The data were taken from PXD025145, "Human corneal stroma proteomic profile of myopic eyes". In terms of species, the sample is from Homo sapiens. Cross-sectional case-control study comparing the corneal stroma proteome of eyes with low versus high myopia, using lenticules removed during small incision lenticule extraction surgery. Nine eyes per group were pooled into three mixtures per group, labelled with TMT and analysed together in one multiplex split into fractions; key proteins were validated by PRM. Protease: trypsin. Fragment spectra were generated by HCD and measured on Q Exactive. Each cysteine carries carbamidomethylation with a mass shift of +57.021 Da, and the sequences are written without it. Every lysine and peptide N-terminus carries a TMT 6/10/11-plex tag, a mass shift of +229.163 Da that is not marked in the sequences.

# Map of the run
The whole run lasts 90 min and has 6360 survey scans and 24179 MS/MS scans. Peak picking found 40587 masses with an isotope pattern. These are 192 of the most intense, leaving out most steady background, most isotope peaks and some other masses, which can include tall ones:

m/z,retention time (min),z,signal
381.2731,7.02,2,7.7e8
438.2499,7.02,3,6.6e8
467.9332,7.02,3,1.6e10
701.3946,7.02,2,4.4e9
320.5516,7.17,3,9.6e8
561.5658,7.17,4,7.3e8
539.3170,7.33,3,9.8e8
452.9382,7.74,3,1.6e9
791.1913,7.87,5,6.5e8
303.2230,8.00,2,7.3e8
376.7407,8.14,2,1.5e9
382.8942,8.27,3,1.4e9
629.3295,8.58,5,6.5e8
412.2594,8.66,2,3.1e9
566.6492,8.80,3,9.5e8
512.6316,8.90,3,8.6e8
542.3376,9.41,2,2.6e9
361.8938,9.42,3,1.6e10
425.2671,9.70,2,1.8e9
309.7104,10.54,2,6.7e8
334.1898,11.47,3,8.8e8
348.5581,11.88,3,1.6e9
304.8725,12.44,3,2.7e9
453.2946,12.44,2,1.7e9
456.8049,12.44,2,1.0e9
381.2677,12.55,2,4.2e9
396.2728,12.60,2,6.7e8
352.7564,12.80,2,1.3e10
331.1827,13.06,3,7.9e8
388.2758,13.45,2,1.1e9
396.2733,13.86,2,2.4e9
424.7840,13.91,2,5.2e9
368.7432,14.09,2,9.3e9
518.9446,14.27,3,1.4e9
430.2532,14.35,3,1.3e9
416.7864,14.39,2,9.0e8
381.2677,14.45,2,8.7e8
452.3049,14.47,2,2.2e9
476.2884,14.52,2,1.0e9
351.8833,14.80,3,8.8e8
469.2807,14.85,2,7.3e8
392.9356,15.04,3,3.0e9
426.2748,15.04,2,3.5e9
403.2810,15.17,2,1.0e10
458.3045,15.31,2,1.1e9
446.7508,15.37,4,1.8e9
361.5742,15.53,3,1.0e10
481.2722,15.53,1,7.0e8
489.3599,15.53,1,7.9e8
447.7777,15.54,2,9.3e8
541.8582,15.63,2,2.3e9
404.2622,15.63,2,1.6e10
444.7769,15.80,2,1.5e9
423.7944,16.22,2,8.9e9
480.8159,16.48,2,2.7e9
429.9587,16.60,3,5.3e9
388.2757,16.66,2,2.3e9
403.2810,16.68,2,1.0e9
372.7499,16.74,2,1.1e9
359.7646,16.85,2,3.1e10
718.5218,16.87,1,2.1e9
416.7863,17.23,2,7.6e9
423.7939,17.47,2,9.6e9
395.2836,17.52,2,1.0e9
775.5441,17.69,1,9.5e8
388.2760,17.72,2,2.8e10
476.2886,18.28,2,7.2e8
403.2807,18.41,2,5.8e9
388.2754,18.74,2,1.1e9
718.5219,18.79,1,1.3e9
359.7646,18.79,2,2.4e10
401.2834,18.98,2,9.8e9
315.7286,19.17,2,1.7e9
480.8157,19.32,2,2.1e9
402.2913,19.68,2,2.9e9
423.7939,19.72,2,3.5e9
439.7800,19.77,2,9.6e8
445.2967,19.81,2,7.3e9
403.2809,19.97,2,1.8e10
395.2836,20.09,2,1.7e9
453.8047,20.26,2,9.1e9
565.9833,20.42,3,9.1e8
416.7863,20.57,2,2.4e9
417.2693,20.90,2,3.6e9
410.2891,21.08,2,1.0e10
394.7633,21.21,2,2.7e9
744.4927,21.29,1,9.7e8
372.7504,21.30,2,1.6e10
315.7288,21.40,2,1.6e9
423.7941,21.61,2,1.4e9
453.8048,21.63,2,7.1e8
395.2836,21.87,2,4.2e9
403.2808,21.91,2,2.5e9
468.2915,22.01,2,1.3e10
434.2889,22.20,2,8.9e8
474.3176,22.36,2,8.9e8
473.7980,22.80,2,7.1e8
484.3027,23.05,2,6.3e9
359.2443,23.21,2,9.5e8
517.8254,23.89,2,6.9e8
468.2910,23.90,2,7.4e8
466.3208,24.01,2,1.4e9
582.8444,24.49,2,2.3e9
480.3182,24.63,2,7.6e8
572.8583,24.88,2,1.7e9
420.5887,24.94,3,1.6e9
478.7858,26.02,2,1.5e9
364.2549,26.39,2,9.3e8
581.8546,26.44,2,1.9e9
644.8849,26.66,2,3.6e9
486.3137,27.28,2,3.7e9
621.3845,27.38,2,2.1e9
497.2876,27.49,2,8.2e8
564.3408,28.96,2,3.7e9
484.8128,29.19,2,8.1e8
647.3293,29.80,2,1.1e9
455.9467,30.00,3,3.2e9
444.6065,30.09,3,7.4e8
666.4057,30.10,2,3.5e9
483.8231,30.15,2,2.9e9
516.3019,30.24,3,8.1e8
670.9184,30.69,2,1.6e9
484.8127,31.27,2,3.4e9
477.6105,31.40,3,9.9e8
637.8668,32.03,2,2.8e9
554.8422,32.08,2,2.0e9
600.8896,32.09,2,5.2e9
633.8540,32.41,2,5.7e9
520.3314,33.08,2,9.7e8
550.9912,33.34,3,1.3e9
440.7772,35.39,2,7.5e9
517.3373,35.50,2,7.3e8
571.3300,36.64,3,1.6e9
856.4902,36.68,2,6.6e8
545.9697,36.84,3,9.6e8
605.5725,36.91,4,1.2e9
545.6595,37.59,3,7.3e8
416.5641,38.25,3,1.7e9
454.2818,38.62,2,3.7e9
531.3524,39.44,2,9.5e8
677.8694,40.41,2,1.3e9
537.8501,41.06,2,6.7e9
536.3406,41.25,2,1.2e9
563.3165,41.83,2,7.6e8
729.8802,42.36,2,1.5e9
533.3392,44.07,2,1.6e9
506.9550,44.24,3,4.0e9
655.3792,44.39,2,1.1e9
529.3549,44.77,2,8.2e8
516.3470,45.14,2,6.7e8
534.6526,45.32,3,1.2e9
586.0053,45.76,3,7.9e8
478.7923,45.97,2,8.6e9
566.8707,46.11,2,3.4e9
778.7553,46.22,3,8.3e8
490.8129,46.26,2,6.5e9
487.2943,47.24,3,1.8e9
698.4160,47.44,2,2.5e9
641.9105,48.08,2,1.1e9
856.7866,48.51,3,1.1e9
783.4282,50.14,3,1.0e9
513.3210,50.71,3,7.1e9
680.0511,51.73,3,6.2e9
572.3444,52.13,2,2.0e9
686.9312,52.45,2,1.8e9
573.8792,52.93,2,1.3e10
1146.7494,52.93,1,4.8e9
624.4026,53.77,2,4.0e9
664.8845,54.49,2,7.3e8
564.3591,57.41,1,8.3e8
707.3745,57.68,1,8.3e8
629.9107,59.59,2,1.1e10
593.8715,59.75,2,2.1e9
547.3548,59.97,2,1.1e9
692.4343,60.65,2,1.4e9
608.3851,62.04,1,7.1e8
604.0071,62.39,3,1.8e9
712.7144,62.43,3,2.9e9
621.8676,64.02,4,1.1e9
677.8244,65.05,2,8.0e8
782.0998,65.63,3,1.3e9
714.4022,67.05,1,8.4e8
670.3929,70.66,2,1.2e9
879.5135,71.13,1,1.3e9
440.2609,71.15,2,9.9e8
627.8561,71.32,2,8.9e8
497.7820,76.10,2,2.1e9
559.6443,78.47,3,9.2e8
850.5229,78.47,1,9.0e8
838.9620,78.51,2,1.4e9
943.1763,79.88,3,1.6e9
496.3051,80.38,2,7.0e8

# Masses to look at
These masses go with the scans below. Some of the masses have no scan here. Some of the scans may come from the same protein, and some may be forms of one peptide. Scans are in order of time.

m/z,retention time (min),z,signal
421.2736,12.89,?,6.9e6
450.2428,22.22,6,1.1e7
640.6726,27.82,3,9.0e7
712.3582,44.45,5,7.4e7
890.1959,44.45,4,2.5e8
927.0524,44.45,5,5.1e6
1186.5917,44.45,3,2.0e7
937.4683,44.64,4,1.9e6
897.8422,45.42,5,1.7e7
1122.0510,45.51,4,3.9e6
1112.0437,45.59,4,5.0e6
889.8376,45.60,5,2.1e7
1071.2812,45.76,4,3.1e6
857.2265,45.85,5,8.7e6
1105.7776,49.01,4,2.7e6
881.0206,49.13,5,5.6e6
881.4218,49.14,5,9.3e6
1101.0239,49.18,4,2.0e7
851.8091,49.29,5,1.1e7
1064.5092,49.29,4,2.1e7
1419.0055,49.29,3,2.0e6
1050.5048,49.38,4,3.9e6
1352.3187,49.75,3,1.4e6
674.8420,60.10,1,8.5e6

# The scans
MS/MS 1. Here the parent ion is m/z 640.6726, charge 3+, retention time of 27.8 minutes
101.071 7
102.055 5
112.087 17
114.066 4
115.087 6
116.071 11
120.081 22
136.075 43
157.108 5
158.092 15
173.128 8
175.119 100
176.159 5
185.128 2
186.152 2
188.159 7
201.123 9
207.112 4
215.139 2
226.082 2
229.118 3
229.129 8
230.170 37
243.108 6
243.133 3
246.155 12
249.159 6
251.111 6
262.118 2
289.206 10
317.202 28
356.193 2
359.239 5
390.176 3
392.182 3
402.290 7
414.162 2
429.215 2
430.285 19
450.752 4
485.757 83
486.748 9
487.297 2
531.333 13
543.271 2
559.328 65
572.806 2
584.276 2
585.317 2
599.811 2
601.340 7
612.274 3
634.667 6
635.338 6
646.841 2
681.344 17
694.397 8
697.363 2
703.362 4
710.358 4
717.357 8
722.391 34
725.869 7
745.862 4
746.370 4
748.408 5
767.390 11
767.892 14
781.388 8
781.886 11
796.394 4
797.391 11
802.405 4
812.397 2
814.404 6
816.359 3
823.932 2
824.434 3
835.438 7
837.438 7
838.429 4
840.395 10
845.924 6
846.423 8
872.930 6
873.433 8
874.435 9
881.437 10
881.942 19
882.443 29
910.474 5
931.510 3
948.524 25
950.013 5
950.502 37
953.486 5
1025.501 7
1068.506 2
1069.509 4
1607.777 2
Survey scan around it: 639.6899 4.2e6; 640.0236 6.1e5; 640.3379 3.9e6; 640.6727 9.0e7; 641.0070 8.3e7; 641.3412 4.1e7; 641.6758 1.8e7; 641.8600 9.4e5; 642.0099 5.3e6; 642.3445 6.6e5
Matched peaks:
  101.071 imm(Q)
  102.055 imm(E)
  112.087 imm(R-17)
  120.081 imm(F)
  136.075 imm(Y)
  157.108 y1-18
  158.092 y1-17
  173.128 int. LS-28
  175.119 y1
  185.128 int. IA
  201.123 int. LS
  215.139 int. LE-28
  229.129 y2-17
  230.170 whole tag
  243.108 int. NQ
  243.133 int. LE
  246.155 y2
  262.118 int. FN
  289.206 a1
  317.202 b1
  356.193 int. NQI
  359.239 y3
  390.176 int. FNQ
  402.290 a2
  414.162 int. YLD(+21.98)
  430.285 b2
  487.297 y4
  531.333 a3
  543.271 y9^2+
  559.328 b3
  599.811 y10^2+
  601.340 y5
  634.667 precursor-18^3+
  681.344 y11^2+
  694.397 a4
  722.391 b4
  745.862 y12^2+
  746.370 y12^2+ 13C
  748.408 y6
  802.405 y13^2+
  835.438 y7
  948.524 y8
  1068.506 y9-17
Rank 1: SLEYLDLSFNQIAR with a sodium ion in place of a proton (+21.982 Da); the site is not settled - 0.90
Protein: Lumican (LUM, P51884)

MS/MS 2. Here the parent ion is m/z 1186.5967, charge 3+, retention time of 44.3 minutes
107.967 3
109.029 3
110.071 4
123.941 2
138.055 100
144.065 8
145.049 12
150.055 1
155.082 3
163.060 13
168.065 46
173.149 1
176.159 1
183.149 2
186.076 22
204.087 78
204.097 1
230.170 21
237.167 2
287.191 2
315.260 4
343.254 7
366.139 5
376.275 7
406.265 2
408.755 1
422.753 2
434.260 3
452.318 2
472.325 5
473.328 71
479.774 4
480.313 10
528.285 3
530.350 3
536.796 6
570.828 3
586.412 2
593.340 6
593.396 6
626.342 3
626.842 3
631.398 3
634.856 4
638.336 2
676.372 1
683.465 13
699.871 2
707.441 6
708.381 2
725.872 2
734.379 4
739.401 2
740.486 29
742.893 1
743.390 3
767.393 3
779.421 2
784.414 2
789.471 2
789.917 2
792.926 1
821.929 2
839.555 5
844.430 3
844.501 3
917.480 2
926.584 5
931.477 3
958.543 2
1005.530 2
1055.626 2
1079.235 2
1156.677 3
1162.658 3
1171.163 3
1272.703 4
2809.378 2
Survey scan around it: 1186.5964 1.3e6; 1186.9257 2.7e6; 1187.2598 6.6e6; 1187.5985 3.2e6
Matched peaks:
  110.071 imm(H)
  138.055 oxonium HexNAc fragment
  144.065 oxonium HexNAc fragment
  155.082 int. GP
  168.065 oxonium HexNAc-2H2O
  186.076 oxonium HexNAc-H2O
  204.087 oxonium HexNAc
  230.170 whole tag
  237.167 y2^2+
  315.260 a1
  343.254 b1
  366.139 oxonium HexHexNAc
  376.275 y1
  422.753 b5^2+
  452.318 a2
  473.328 y2
  479.774 b6^2+
  480.313 b2
  528.285 b7-17^2+
  536.796 b7^2+
  586.412 y3
  593.340 b8^2+
  593.396 b3
  634.856 b9-18^2+
  683.465 y4
  699.871 b10-17^2+
  707.441 b4
  708.381 b10^2+
  740.486 y5
  742.893 b11-18^2+
  743.390 b11-17^2+
  792.926 b12-17^2+
  839.555 y6
  844.501 b5
  926.584 y7
  958.543 b6
  1055.626 y8
  1156.677 y9
  1171.163 Y0^2+
  1272.703 Y1^2+
Rank 1: LHINHNN(+1216.42)LTESVGPLPK - 0.90
Protein: Lumican (LUM, P51884)

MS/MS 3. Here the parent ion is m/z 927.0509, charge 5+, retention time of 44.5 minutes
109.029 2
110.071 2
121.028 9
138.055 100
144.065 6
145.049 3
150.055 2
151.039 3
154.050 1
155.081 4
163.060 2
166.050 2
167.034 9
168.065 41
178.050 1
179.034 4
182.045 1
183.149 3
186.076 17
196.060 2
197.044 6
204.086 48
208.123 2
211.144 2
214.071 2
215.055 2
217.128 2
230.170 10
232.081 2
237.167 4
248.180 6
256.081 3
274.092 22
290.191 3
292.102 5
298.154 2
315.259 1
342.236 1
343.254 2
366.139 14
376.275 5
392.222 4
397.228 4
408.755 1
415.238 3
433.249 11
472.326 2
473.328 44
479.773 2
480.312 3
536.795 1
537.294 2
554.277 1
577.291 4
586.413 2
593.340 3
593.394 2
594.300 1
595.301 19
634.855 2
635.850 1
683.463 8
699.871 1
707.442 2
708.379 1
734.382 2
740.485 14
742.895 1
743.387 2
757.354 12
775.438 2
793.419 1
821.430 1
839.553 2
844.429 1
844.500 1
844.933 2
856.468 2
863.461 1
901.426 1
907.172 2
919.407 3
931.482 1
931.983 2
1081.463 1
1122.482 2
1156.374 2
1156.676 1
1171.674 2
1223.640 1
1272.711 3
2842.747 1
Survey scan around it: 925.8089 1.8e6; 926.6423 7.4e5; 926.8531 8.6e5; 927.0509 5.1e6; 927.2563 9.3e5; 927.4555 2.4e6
Matched peaks: no assignments
Rank 1: unknown

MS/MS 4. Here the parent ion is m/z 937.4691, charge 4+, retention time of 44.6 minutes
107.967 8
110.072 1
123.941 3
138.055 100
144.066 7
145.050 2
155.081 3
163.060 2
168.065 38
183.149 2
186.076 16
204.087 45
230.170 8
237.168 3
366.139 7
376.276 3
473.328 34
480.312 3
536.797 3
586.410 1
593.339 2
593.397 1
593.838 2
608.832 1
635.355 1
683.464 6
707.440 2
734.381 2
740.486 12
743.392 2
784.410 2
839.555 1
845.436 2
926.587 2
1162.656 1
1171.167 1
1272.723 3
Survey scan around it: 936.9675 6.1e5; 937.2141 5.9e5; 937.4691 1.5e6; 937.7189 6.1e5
Matched peaks:
  110.072 imm(H)
  138.055 oxonium HexNAc fragment
  144.066 oxonium HexNAc fragment
  155.081 int. GP
  168.065 oxonium HexNAc-2H2O
  186.076 oxonium HexNAc-H2O
  204.087 oxonium HexNAc
  230.170 whole tag
  237.168 y2^2+
  366.139 oxonium HexHexNAc
  376.276 y1
  473.328 y2
  480.312 b2
  536.797 b7^2+
  586.410 y3
  593.339 b8^2+
  593.397 b3
  593.838 b8^2+ 13C
  683.464 y4
  707.440 b4
  740.486 y5
  743.392 b11-17^2+
  839.555 y6
  926.587 y7
  1171.167 Y0^2+
  1272.723 Y1^2+
Rank 1: LHINHNNLTESVGPLPK with an N-glycan of about 1404 Da, composition not settled, taking the precursor as the M+2 isotope peak - 0.90
Protein: Lumican (LUM, P51884)

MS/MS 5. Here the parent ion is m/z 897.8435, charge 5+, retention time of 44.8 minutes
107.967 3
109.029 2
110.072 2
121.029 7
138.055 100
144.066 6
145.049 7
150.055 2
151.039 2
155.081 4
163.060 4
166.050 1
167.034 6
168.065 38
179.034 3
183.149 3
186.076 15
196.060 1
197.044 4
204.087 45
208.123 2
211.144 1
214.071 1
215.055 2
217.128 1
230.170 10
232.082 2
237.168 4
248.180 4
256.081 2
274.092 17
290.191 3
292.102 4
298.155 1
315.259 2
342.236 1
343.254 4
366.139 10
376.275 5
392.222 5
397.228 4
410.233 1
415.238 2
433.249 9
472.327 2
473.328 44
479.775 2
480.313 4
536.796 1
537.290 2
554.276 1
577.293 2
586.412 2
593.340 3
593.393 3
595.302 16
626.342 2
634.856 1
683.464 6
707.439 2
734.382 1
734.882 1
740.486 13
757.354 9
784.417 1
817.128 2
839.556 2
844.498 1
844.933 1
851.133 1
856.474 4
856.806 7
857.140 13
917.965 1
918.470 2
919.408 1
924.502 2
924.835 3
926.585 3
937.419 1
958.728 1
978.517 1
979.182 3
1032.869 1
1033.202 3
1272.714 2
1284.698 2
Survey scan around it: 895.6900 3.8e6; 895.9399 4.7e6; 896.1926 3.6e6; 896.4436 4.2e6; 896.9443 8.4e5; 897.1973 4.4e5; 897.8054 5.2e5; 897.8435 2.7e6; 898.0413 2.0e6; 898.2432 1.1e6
Matched peaks: no assignments
Rank 1: no confident match

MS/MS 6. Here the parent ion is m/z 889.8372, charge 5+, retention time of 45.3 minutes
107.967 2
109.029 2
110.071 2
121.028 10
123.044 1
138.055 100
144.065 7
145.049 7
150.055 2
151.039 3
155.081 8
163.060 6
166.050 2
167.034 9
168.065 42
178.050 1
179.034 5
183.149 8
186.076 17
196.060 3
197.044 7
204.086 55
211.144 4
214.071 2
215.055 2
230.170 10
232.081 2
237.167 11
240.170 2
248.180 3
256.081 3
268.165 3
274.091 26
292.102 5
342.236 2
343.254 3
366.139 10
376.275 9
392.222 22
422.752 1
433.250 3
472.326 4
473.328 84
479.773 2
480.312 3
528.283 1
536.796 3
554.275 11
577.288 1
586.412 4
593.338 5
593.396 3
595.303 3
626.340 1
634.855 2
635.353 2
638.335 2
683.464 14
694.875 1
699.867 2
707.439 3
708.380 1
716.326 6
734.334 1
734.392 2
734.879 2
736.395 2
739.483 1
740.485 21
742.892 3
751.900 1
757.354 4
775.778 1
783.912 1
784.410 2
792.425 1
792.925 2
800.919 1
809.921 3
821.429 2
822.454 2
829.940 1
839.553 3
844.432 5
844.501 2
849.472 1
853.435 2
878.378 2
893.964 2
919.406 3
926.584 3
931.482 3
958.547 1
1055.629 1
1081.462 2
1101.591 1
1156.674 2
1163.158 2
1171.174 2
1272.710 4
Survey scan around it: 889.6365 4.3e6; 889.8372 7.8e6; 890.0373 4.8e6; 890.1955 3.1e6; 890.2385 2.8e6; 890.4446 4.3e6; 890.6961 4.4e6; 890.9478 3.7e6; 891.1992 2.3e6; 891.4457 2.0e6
Matched peaks:
  110.071 imm(H)
  138.055 oxonium HexNAc fragment
  144.065 oxonium HexNAc fragment
  155.081 int. GP
  168.065 oxonium HexNAc-2H2O
  183.149 int. PL-28
  186.076 oxonium HexNAc-H2O
  204.086 oxonium HexNAc
  211.144 int. PL
  230.170 whole tag
  237.167 y2^2+
  268.165 int. GPL
  342.236 y4^2+
  343.254 b1
  366.139 oxonium HexHexNAc
  376.275 y1
  422.752 b5^2+
  473.328 y2
  479.773 b6^2+
  480.312 b2
  528.283 b7-17^2+
  536.796 b7^2+
  586.412 y3
  593.338 b8^2+
  593.396 b3
  634.855 b9-18^2+
  635.353 b9-17^2+
  683.464 y4
  699.867 b10-17^2+
  707.439 b4
  708.380 b10^2+
  740.485 y5
  742.892 b11-18^2+
  751.900 b11^2+
  792.425 b12-18^2+
  792.925 b12-17^2+
  821.429 b13-17^2+
  829.940 b13^2+
  839.553 y6
  844.501 b5
  926.584 y7
  958.547 b6
  1055.629 y8
  1156.674 y9
  1171.174 Y0^2+
  1272.710 Y1^2+
Rank 1: LHINHNNLTESVGPLPK, glycosylated (about 2102 Da of glycan, composition uncertain), taking the precursor as the M+2 isotope peak - 0.90
Protein: Lumican (LUM, P51884)

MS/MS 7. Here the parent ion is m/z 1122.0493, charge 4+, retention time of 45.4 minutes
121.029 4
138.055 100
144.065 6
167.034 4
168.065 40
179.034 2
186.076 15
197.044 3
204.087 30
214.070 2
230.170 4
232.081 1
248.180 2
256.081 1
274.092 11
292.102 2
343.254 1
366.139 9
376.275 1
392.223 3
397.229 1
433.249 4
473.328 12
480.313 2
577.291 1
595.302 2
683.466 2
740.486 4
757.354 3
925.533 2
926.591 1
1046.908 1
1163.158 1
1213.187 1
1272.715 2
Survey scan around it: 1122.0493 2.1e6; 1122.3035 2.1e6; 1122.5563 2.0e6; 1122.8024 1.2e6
Matched peaks: no assignments
Rank 1: no reliable match

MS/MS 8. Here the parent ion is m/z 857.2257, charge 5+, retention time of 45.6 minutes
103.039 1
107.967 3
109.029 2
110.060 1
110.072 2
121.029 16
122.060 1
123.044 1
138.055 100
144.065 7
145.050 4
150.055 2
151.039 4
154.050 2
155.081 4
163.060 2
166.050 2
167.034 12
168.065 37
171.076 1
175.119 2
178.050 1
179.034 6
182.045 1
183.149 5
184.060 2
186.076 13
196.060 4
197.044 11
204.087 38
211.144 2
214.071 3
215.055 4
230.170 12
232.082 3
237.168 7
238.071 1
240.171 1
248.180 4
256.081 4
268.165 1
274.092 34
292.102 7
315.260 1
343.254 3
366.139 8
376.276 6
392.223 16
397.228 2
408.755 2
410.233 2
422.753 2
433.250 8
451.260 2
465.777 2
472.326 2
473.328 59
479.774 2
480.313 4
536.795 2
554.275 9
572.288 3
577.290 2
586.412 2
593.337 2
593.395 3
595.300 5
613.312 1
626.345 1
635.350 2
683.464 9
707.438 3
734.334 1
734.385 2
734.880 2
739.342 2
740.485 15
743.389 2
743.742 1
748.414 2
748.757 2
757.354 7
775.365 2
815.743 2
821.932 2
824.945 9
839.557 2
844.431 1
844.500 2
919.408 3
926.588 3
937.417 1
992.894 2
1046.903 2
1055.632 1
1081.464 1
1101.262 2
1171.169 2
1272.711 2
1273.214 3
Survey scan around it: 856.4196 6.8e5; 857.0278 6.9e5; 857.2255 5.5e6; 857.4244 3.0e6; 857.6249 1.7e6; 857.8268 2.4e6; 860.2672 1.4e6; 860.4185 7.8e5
Matched peaks:
  110.072 imm(H)
  138.055 oxonium HexNAc fragment
  144.065 oxonium HexNAc fragment
  155.081 int. GP
  168.065 oxonium HexNAc-2H2O
  183.149 int. PL-28
  186.076 oxonium HexNAc-H2O
  204.087 oxonium HexNAc
  211.144 int. PL
  230.170 whole tag
  237.168 y2^2+
  268.165 int. GPL
  315.260 a1
  343.254 b1
  366.139 oxonium HexHexNAc
  376.276 y1
  422.753 b5^2+
  473.328 y2
  479.774 b6^2+
  480.313 b2
  536.795 b7^2+
  586.412 y3
  593.337 b8^2+
  593.395 b3
  635.350 b9-17^2+
  683.464 y4
  707.438 b4
  740.485 y5
  743.389 b11-17^2+
  839.557 y6
  844.500 b5
  926.588 y7
  1055.632 y8
  1171.169 Y0^2+
  1272.711 Y1^2+
  1273.214 Y1^2+ 13C
Rank 1: LHINHNNLTESVGPLPK, glycosylated (about 1940 Da of glycan, composition uncertain), taking the precursor as the M+1 isotope peak - 0.90
Protein: Lumican (LUM, P51884)

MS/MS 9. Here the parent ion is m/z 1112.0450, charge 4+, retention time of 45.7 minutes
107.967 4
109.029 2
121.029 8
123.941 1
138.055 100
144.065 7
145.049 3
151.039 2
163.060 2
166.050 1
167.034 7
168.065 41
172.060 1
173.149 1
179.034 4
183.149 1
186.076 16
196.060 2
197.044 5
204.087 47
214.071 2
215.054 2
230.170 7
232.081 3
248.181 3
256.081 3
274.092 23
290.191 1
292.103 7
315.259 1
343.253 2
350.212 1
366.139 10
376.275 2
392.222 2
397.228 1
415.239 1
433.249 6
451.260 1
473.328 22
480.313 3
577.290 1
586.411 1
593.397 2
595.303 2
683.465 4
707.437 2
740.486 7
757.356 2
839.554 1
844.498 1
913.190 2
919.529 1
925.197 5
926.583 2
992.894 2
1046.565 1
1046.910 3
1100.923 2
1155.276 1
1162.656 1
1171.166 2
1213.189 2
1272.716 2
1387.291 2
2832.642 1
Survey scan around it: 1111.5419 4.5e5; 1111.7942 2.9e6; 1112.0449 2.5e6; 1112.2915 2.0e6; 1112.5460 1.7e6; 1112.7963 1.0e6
Matched peaks:
  138.055 oxonium HexNAc fragment
  144.065 oxonium HexNAc fragment
  168.065 oxonium HexNAc-2H2O
  186.076 oxonium HexNAc-H2O
  204.087 oxonium HexNAc
  230.170 whole tag
  315.259 a1
  343.253 b1
  366.139 oxonium HexHexNAc
  376.275 y1
  473.328 y2
  480.313 b2
  586.411 y3
  593.397 b3
  683.465 y4
  707.437 b4
  740.486 y5
  839.554 y6
  844.498 b5
  926.583 y7
  1171.166 Y0^2+
  1272.716 Y1^2+
Rank 1: LHINHNNLTESVGPLPK, glycosylated (about 2102 Da of glycan, composition uncertain), taking the precursor as the M+2 isotope peak - 0.90
Protein: Lumican (LUM, P51884)

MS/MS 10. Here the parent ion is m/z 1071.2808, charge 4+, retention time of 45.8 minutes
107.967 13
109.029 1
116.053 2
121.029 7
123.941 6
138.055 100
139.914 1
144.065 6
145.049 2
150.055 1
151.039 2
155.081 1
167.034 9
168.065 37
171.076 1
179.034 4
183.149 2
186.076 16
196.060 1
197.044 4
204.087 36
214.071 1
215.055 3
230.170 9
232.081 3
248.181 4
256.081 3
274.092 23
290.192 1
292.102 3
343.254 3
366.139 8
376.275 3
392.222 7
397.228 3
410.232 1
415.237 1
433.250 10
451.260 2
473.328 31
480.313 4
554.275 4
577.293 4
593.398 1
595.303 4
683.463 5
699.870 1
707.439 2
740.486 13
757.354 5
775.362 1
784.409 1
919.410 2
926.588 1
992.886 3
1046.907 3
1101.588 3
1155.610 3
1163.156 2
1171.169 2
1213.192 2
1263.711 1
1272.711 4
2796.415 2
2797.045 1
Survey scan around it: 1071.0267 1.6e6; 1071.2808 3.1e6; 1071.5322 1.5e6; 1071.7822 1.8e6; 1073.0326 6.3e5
Matched peaks:
  138.055 oxonium HexNAc fragment
  144.065 oxonium HexNAc fragment
  155.081 int. GP
  168.065 oxonium HexNAc-2H2O
  186.076 oxonium HexNAc-H2O
  204.087 oxonium HexNAc
  230.170 whole tag
  343.254 b1
  366.139 oxonium HexHexNAc
  376.275 y1
  473.328 y2
  480.313 b2
  593.398 b3
  683.463 y4
  699.870 b10-17^2+
  707.439 b4
  740.486 y5
  926.588 y7
  1171.169 Y0^2+
  1272.711 Y1^2+
Rank 1: LHINHNNLTESVGPLPK carrying about 1940 Da of N-glycan of unsettled composition, taking the precursor as the M+1 isotope peak - 0.90
Protein: Lumican (LUM, P51884)

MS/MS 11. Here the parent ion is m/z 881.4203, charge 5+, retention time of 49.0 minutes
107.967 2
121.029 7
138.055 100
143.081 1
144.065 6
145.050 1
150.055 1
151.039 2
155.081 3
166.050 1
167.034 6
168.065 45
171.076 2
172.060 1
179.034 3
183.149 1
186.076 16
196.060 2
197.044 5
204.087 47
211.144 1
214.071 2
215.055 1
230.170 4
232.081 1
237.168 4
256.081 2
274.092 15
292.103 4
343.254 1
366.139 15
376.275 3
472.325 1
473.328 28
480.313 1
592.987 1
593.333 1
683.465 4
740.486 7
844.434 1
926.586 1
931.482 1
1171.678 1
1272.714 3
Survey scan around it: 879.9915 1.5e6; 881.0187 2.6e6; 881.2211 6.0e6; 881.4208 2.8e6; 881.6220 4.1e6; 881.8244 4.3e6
Matched peaks: no assignments
Rank 1: unidentified

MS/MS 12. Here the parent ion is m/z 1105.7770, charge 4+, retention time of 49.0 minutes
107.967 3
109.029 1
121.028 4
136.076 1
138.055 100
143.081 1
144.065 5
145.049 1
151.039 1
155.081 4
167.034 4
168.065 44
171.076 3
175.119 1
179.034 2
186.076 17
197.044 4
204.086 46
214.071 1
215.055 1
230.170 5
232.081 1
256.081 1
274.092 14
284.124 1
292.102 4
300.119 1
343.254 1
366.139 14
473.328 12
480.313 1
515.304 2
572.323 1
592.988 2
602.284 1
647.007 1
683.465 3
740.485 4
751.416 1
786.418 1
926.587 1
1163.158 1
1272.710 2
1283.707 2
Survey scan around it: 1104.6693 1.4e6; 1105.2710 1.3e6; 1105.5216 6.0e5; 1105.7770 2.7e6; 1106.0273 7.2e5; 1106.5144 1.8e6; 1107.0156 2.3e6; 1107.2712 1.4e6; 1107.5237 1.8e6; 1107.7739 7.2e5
Matched peaks: no assignments
Rank 1: no confident match

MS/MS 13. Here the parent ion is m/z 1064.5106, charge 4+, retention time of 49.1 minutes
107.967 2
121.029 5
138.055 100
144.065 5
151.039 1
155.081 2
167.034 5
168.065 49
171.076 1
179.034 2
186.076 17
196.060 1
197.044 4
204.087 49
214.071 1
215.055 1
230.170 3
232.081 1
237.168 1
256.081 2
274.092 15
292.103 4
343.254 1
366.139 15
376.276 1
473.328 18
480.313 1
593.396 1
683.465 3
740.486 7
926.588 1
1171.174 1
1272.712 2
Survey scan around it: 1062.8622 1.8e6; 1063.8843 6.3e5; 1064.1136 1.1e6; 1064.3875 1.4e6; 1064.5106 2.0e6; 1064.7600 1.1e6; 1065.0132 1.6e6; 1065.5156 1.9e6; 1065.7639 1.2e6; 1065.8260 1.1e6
Matched peaks:
  138.055 oxonium HexNAc fragment
  144.065 oxonium HexNAc fragment
  155.081 int. GP
  168.065 oxonium HexNAc-2H2O
  186.076 oxonium HexNAc-H2O
  204.087 oxonium HexNAc
  230.170 whole tag
  237.168 y2^2+
  274.092 oxonium NeuAc-H2O
  292.103 oxonium NeuAc
  343.254 b1
  366.139 oxonium HexHexNAc
  376.276 y1
  473.328 y2
  480.313 b2
  593.396 b3
  683.465 y4
  740.486 y5
  926.588 y7
  1171.174 Y0^2+
  1272.712 Y1^2+
Rank 1: LHINHNN(+1913.68)LTESVGPLPK - 0.90
Protein: Lumican (LUM, P51884)

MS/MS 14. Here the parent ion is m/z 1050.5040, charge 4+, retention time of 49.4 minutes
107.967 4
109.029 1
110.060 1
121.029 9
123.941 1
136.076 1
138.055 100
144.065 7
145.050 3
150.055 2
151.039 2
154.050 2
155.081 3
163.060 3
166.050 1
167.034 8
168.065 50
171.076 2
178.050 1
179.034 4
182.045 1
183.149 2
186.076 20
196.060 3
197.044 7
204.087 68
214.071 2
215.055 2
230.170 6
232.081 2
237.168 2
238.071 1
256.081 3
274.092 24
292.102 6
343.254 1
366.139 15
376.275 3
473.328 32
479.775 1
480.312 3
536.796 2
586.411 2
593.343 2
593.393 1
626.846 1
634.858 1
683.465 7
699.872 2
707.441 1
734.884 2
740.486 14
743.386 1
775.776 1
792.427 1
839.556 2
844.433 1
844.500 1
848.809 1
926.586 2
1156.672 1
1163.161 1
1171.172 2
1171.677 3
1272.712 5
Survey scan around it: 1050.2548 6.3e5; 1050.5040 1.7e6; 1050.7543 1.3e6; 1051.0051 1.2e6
Matched peaks:
  138.055 oxonium HexNAc fragment
  144.065 oxonium HexNAc fragment
  155.081 int. GP
  168.065 oxonium HexNAc-2H2O
  186.076 oxonium HexNAc-H2O
  204.087 oxonium HexNAc
  230.170 whole tag
  237.168 y2^2+
  343.254 b1
  366.139 oxonium HexHexNAc
  376.275 y1
  473.328 y2
  479.775 b6^2+
  480.312 b2
  536.796 b7^2+
  586.411 y3
  593.343 b8^2+
  593.393 b3
  634.858 b9-18^2+
  683.465 y4
  699.872 b10-17^2+
  707.441 b4
  740.486 y5
  743.386 b11-17^2+
  792.427 b12-18^2+
  839.556 y6
  844.500 b5
  848.809 Y1^3+
  926.586 y7
  1156.672 y9
  1171.172 Y0^2+
  1171.677 Y0^2+ 13C
  1272.712 Y1^2+
Rank 1: LHINHNNLTESVGPLPK carrying about 1858 Da of N-glycan of unsettled composition - 0.90
Protein: Lumican (LUM, P51884)

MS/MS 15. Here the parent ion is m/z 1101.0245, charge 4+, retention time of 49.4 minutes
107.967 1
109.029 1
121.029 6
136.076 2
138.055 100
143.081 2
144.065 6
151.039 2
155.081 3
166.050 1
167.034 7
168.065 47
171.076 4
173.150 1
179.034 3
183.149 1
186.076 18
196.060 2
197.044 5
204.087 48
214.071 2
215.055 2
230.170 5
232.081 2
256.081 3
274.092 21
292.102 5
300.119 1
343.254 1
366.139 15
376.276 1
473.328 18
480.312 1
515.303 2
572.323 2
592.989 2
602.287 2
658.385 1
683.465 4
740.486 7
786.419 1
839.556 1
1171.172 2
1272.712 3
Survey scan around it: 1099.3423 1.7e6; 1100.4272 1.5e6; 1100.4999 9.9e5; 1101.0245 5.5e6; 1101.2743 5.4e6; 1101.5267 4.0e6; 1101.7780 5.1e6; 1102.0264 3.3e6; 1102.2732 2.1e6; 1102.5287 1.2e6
Matched peaks:
  138.055 oxonium HexNAc fragment
  144.065 oxonium HexNAc fragment
  155.081 int. GP
  168.065 oxonium HexNAc-2H2O
  186.076 oxonium HexNAc-H2O
  204.087 oxonium HexNAc
  230.170 whole tag
  274.092 oxonium NeuAc-H2O
  292.102 oxonium NeuAc
  343.254 b1
  366.139 oxonium HexHexNAc
  376.276 y1
  473.328 y2
  480.312 b2
  683.465 y4
  740.486 y5
  839.556 y6
  1171.172 Y0^2+
  1272.712 Y1^2+
Rank 1: LHINHNNLTESVGPLPK with an N-glycan of about 2060 Da, composition not settled - 0.90
Protein: Lumican (LUM, P51884)

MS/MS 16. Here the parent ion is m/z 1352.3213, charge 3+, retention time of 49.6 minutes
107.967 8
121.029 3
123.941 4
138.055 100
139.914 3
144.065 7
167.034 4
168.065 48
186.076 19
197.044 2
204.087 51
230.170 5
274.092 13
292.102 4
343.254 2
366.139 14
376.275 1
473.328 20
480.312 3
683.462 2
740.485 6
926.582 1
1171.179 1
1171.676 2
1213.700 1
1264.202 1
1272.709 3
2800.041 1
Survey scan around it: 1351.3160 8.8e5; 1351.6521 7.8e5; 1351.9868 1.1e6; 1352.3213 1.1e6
Matched peaks:
  138.055 oxonium HexNAc fragment
  144.065 oxonium HexNAc fragment
  168.065 oxonium HexNAc-2H2O
  186.076 oxonium HexNAc-H2O
  204.087 oxonium HexNAc
  230.170 whole tag
  343.254 b1
  366.139 oxonium HexHexNAc
  376.275 y1
  473.328 y2
  480.312 b2
  683.462 y4
  740.485 y5
  926.582 y7
  1171.179 Y0^2+
  1171.676 Y0^2+ 13C
  1272.709 Y1^2+
Rank 1: LHINHNNLTESVGPLPK with an N-glycan of about 1712 Da, composition not settled, taking the precursor as the M+2 isotope peak - 0.90
Protein: Lumican (LUM, P51884)

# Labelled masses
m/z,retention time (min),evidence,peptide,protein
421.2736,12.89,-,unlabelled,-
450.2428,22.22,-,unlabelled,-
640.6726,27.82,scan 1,"SLEYLDLSFNQIAR plus a sodium ion in place of a proton (+21.982 Da), site not determined",LUM
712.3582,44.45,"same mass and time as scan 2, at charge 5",LHINHNN(+1216.42)LTESVGPLPK,LUM
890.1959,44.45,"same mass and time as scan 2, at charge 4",LHINHNN(+1216.42)LTESVGPLPK,LUM
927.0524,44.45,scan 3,unlabelled,-
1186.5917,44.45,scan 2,LHINHNN(+1216.42)LTESVGPLPK,LUM
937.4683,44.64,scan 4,"LHINHNNLTESVGPLPK carrying about 1404 Da of N-glycan of unsettled composition, taking the precursor as the M+2 isotope peak",LUM
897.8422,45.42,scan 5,unlabelled,-
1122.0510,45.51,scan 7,unlabelled,-
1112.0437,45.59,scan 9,"LHINHNNLTESVGPLPK, glycosylated (about 2102 Da of glycan, composition uncertain), taking the precursor as the M+2 isotope peak",LUM
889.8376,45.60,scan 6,"LHINHNNLTESVGPLPK with an N-glycan of about 2102 Da, composition not settled, taking the precursor as the M+2 isotope peak",LUM
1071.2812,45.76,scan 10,"LHINHNNLTESVGPLPK carrying about 1940 Da of N-glycan of unsettled composition, taking the precursor as the M+1 isotope peak",LUM
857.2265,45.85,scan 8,"LHINHNNLTESVGPLPK plus an N-glycan near 1940 Da; its composition is open, taking the precursor as the M+1 isotope peak",LUM
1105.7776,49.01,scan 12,unlabelled,-
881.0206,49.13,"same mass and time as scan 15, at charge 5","LHINHNNLTESVGPLPK, glycosylated (about 2060 Da of glycan, composition uncertain)",LUM
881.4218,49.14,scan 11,unlabelled,-
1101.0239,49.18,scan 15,"LHINHNNLTESVGPLPK, glycosylated (about 2060 Da of glycan, composition uncertain)",LUM
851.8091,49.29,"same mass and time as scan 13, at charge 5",LHINHNN(+1913.68)LTESVGPLPK,LUM
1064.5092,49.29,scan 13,LHINHNN(+1913.68)LTESVGPLPK,LUM
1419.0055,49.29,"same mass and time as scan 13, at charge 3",LHINHNN(+1913.68)LTESVGPLPK,LUM
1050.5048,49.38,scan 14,LHINHNNLTESVGPLPK carrying about 1858 Da of N-glycan of unsettled composition,LUM
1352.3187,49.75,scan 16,"LHINHNNLTESVGPLPK with an N-glycan of about 1712 Da, composition not settled, taking the precursor as the M+2 isotope peak",LUM
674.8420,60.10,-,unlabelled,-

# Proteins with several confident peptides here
- Scans 1, 2, 4, 6, 8, 9, 10, 13, 14, 15 and 16: 2 peptides of Lumican (LUM, P51884). These scans cover residues 121-137 and 185-198 of its 338 residues.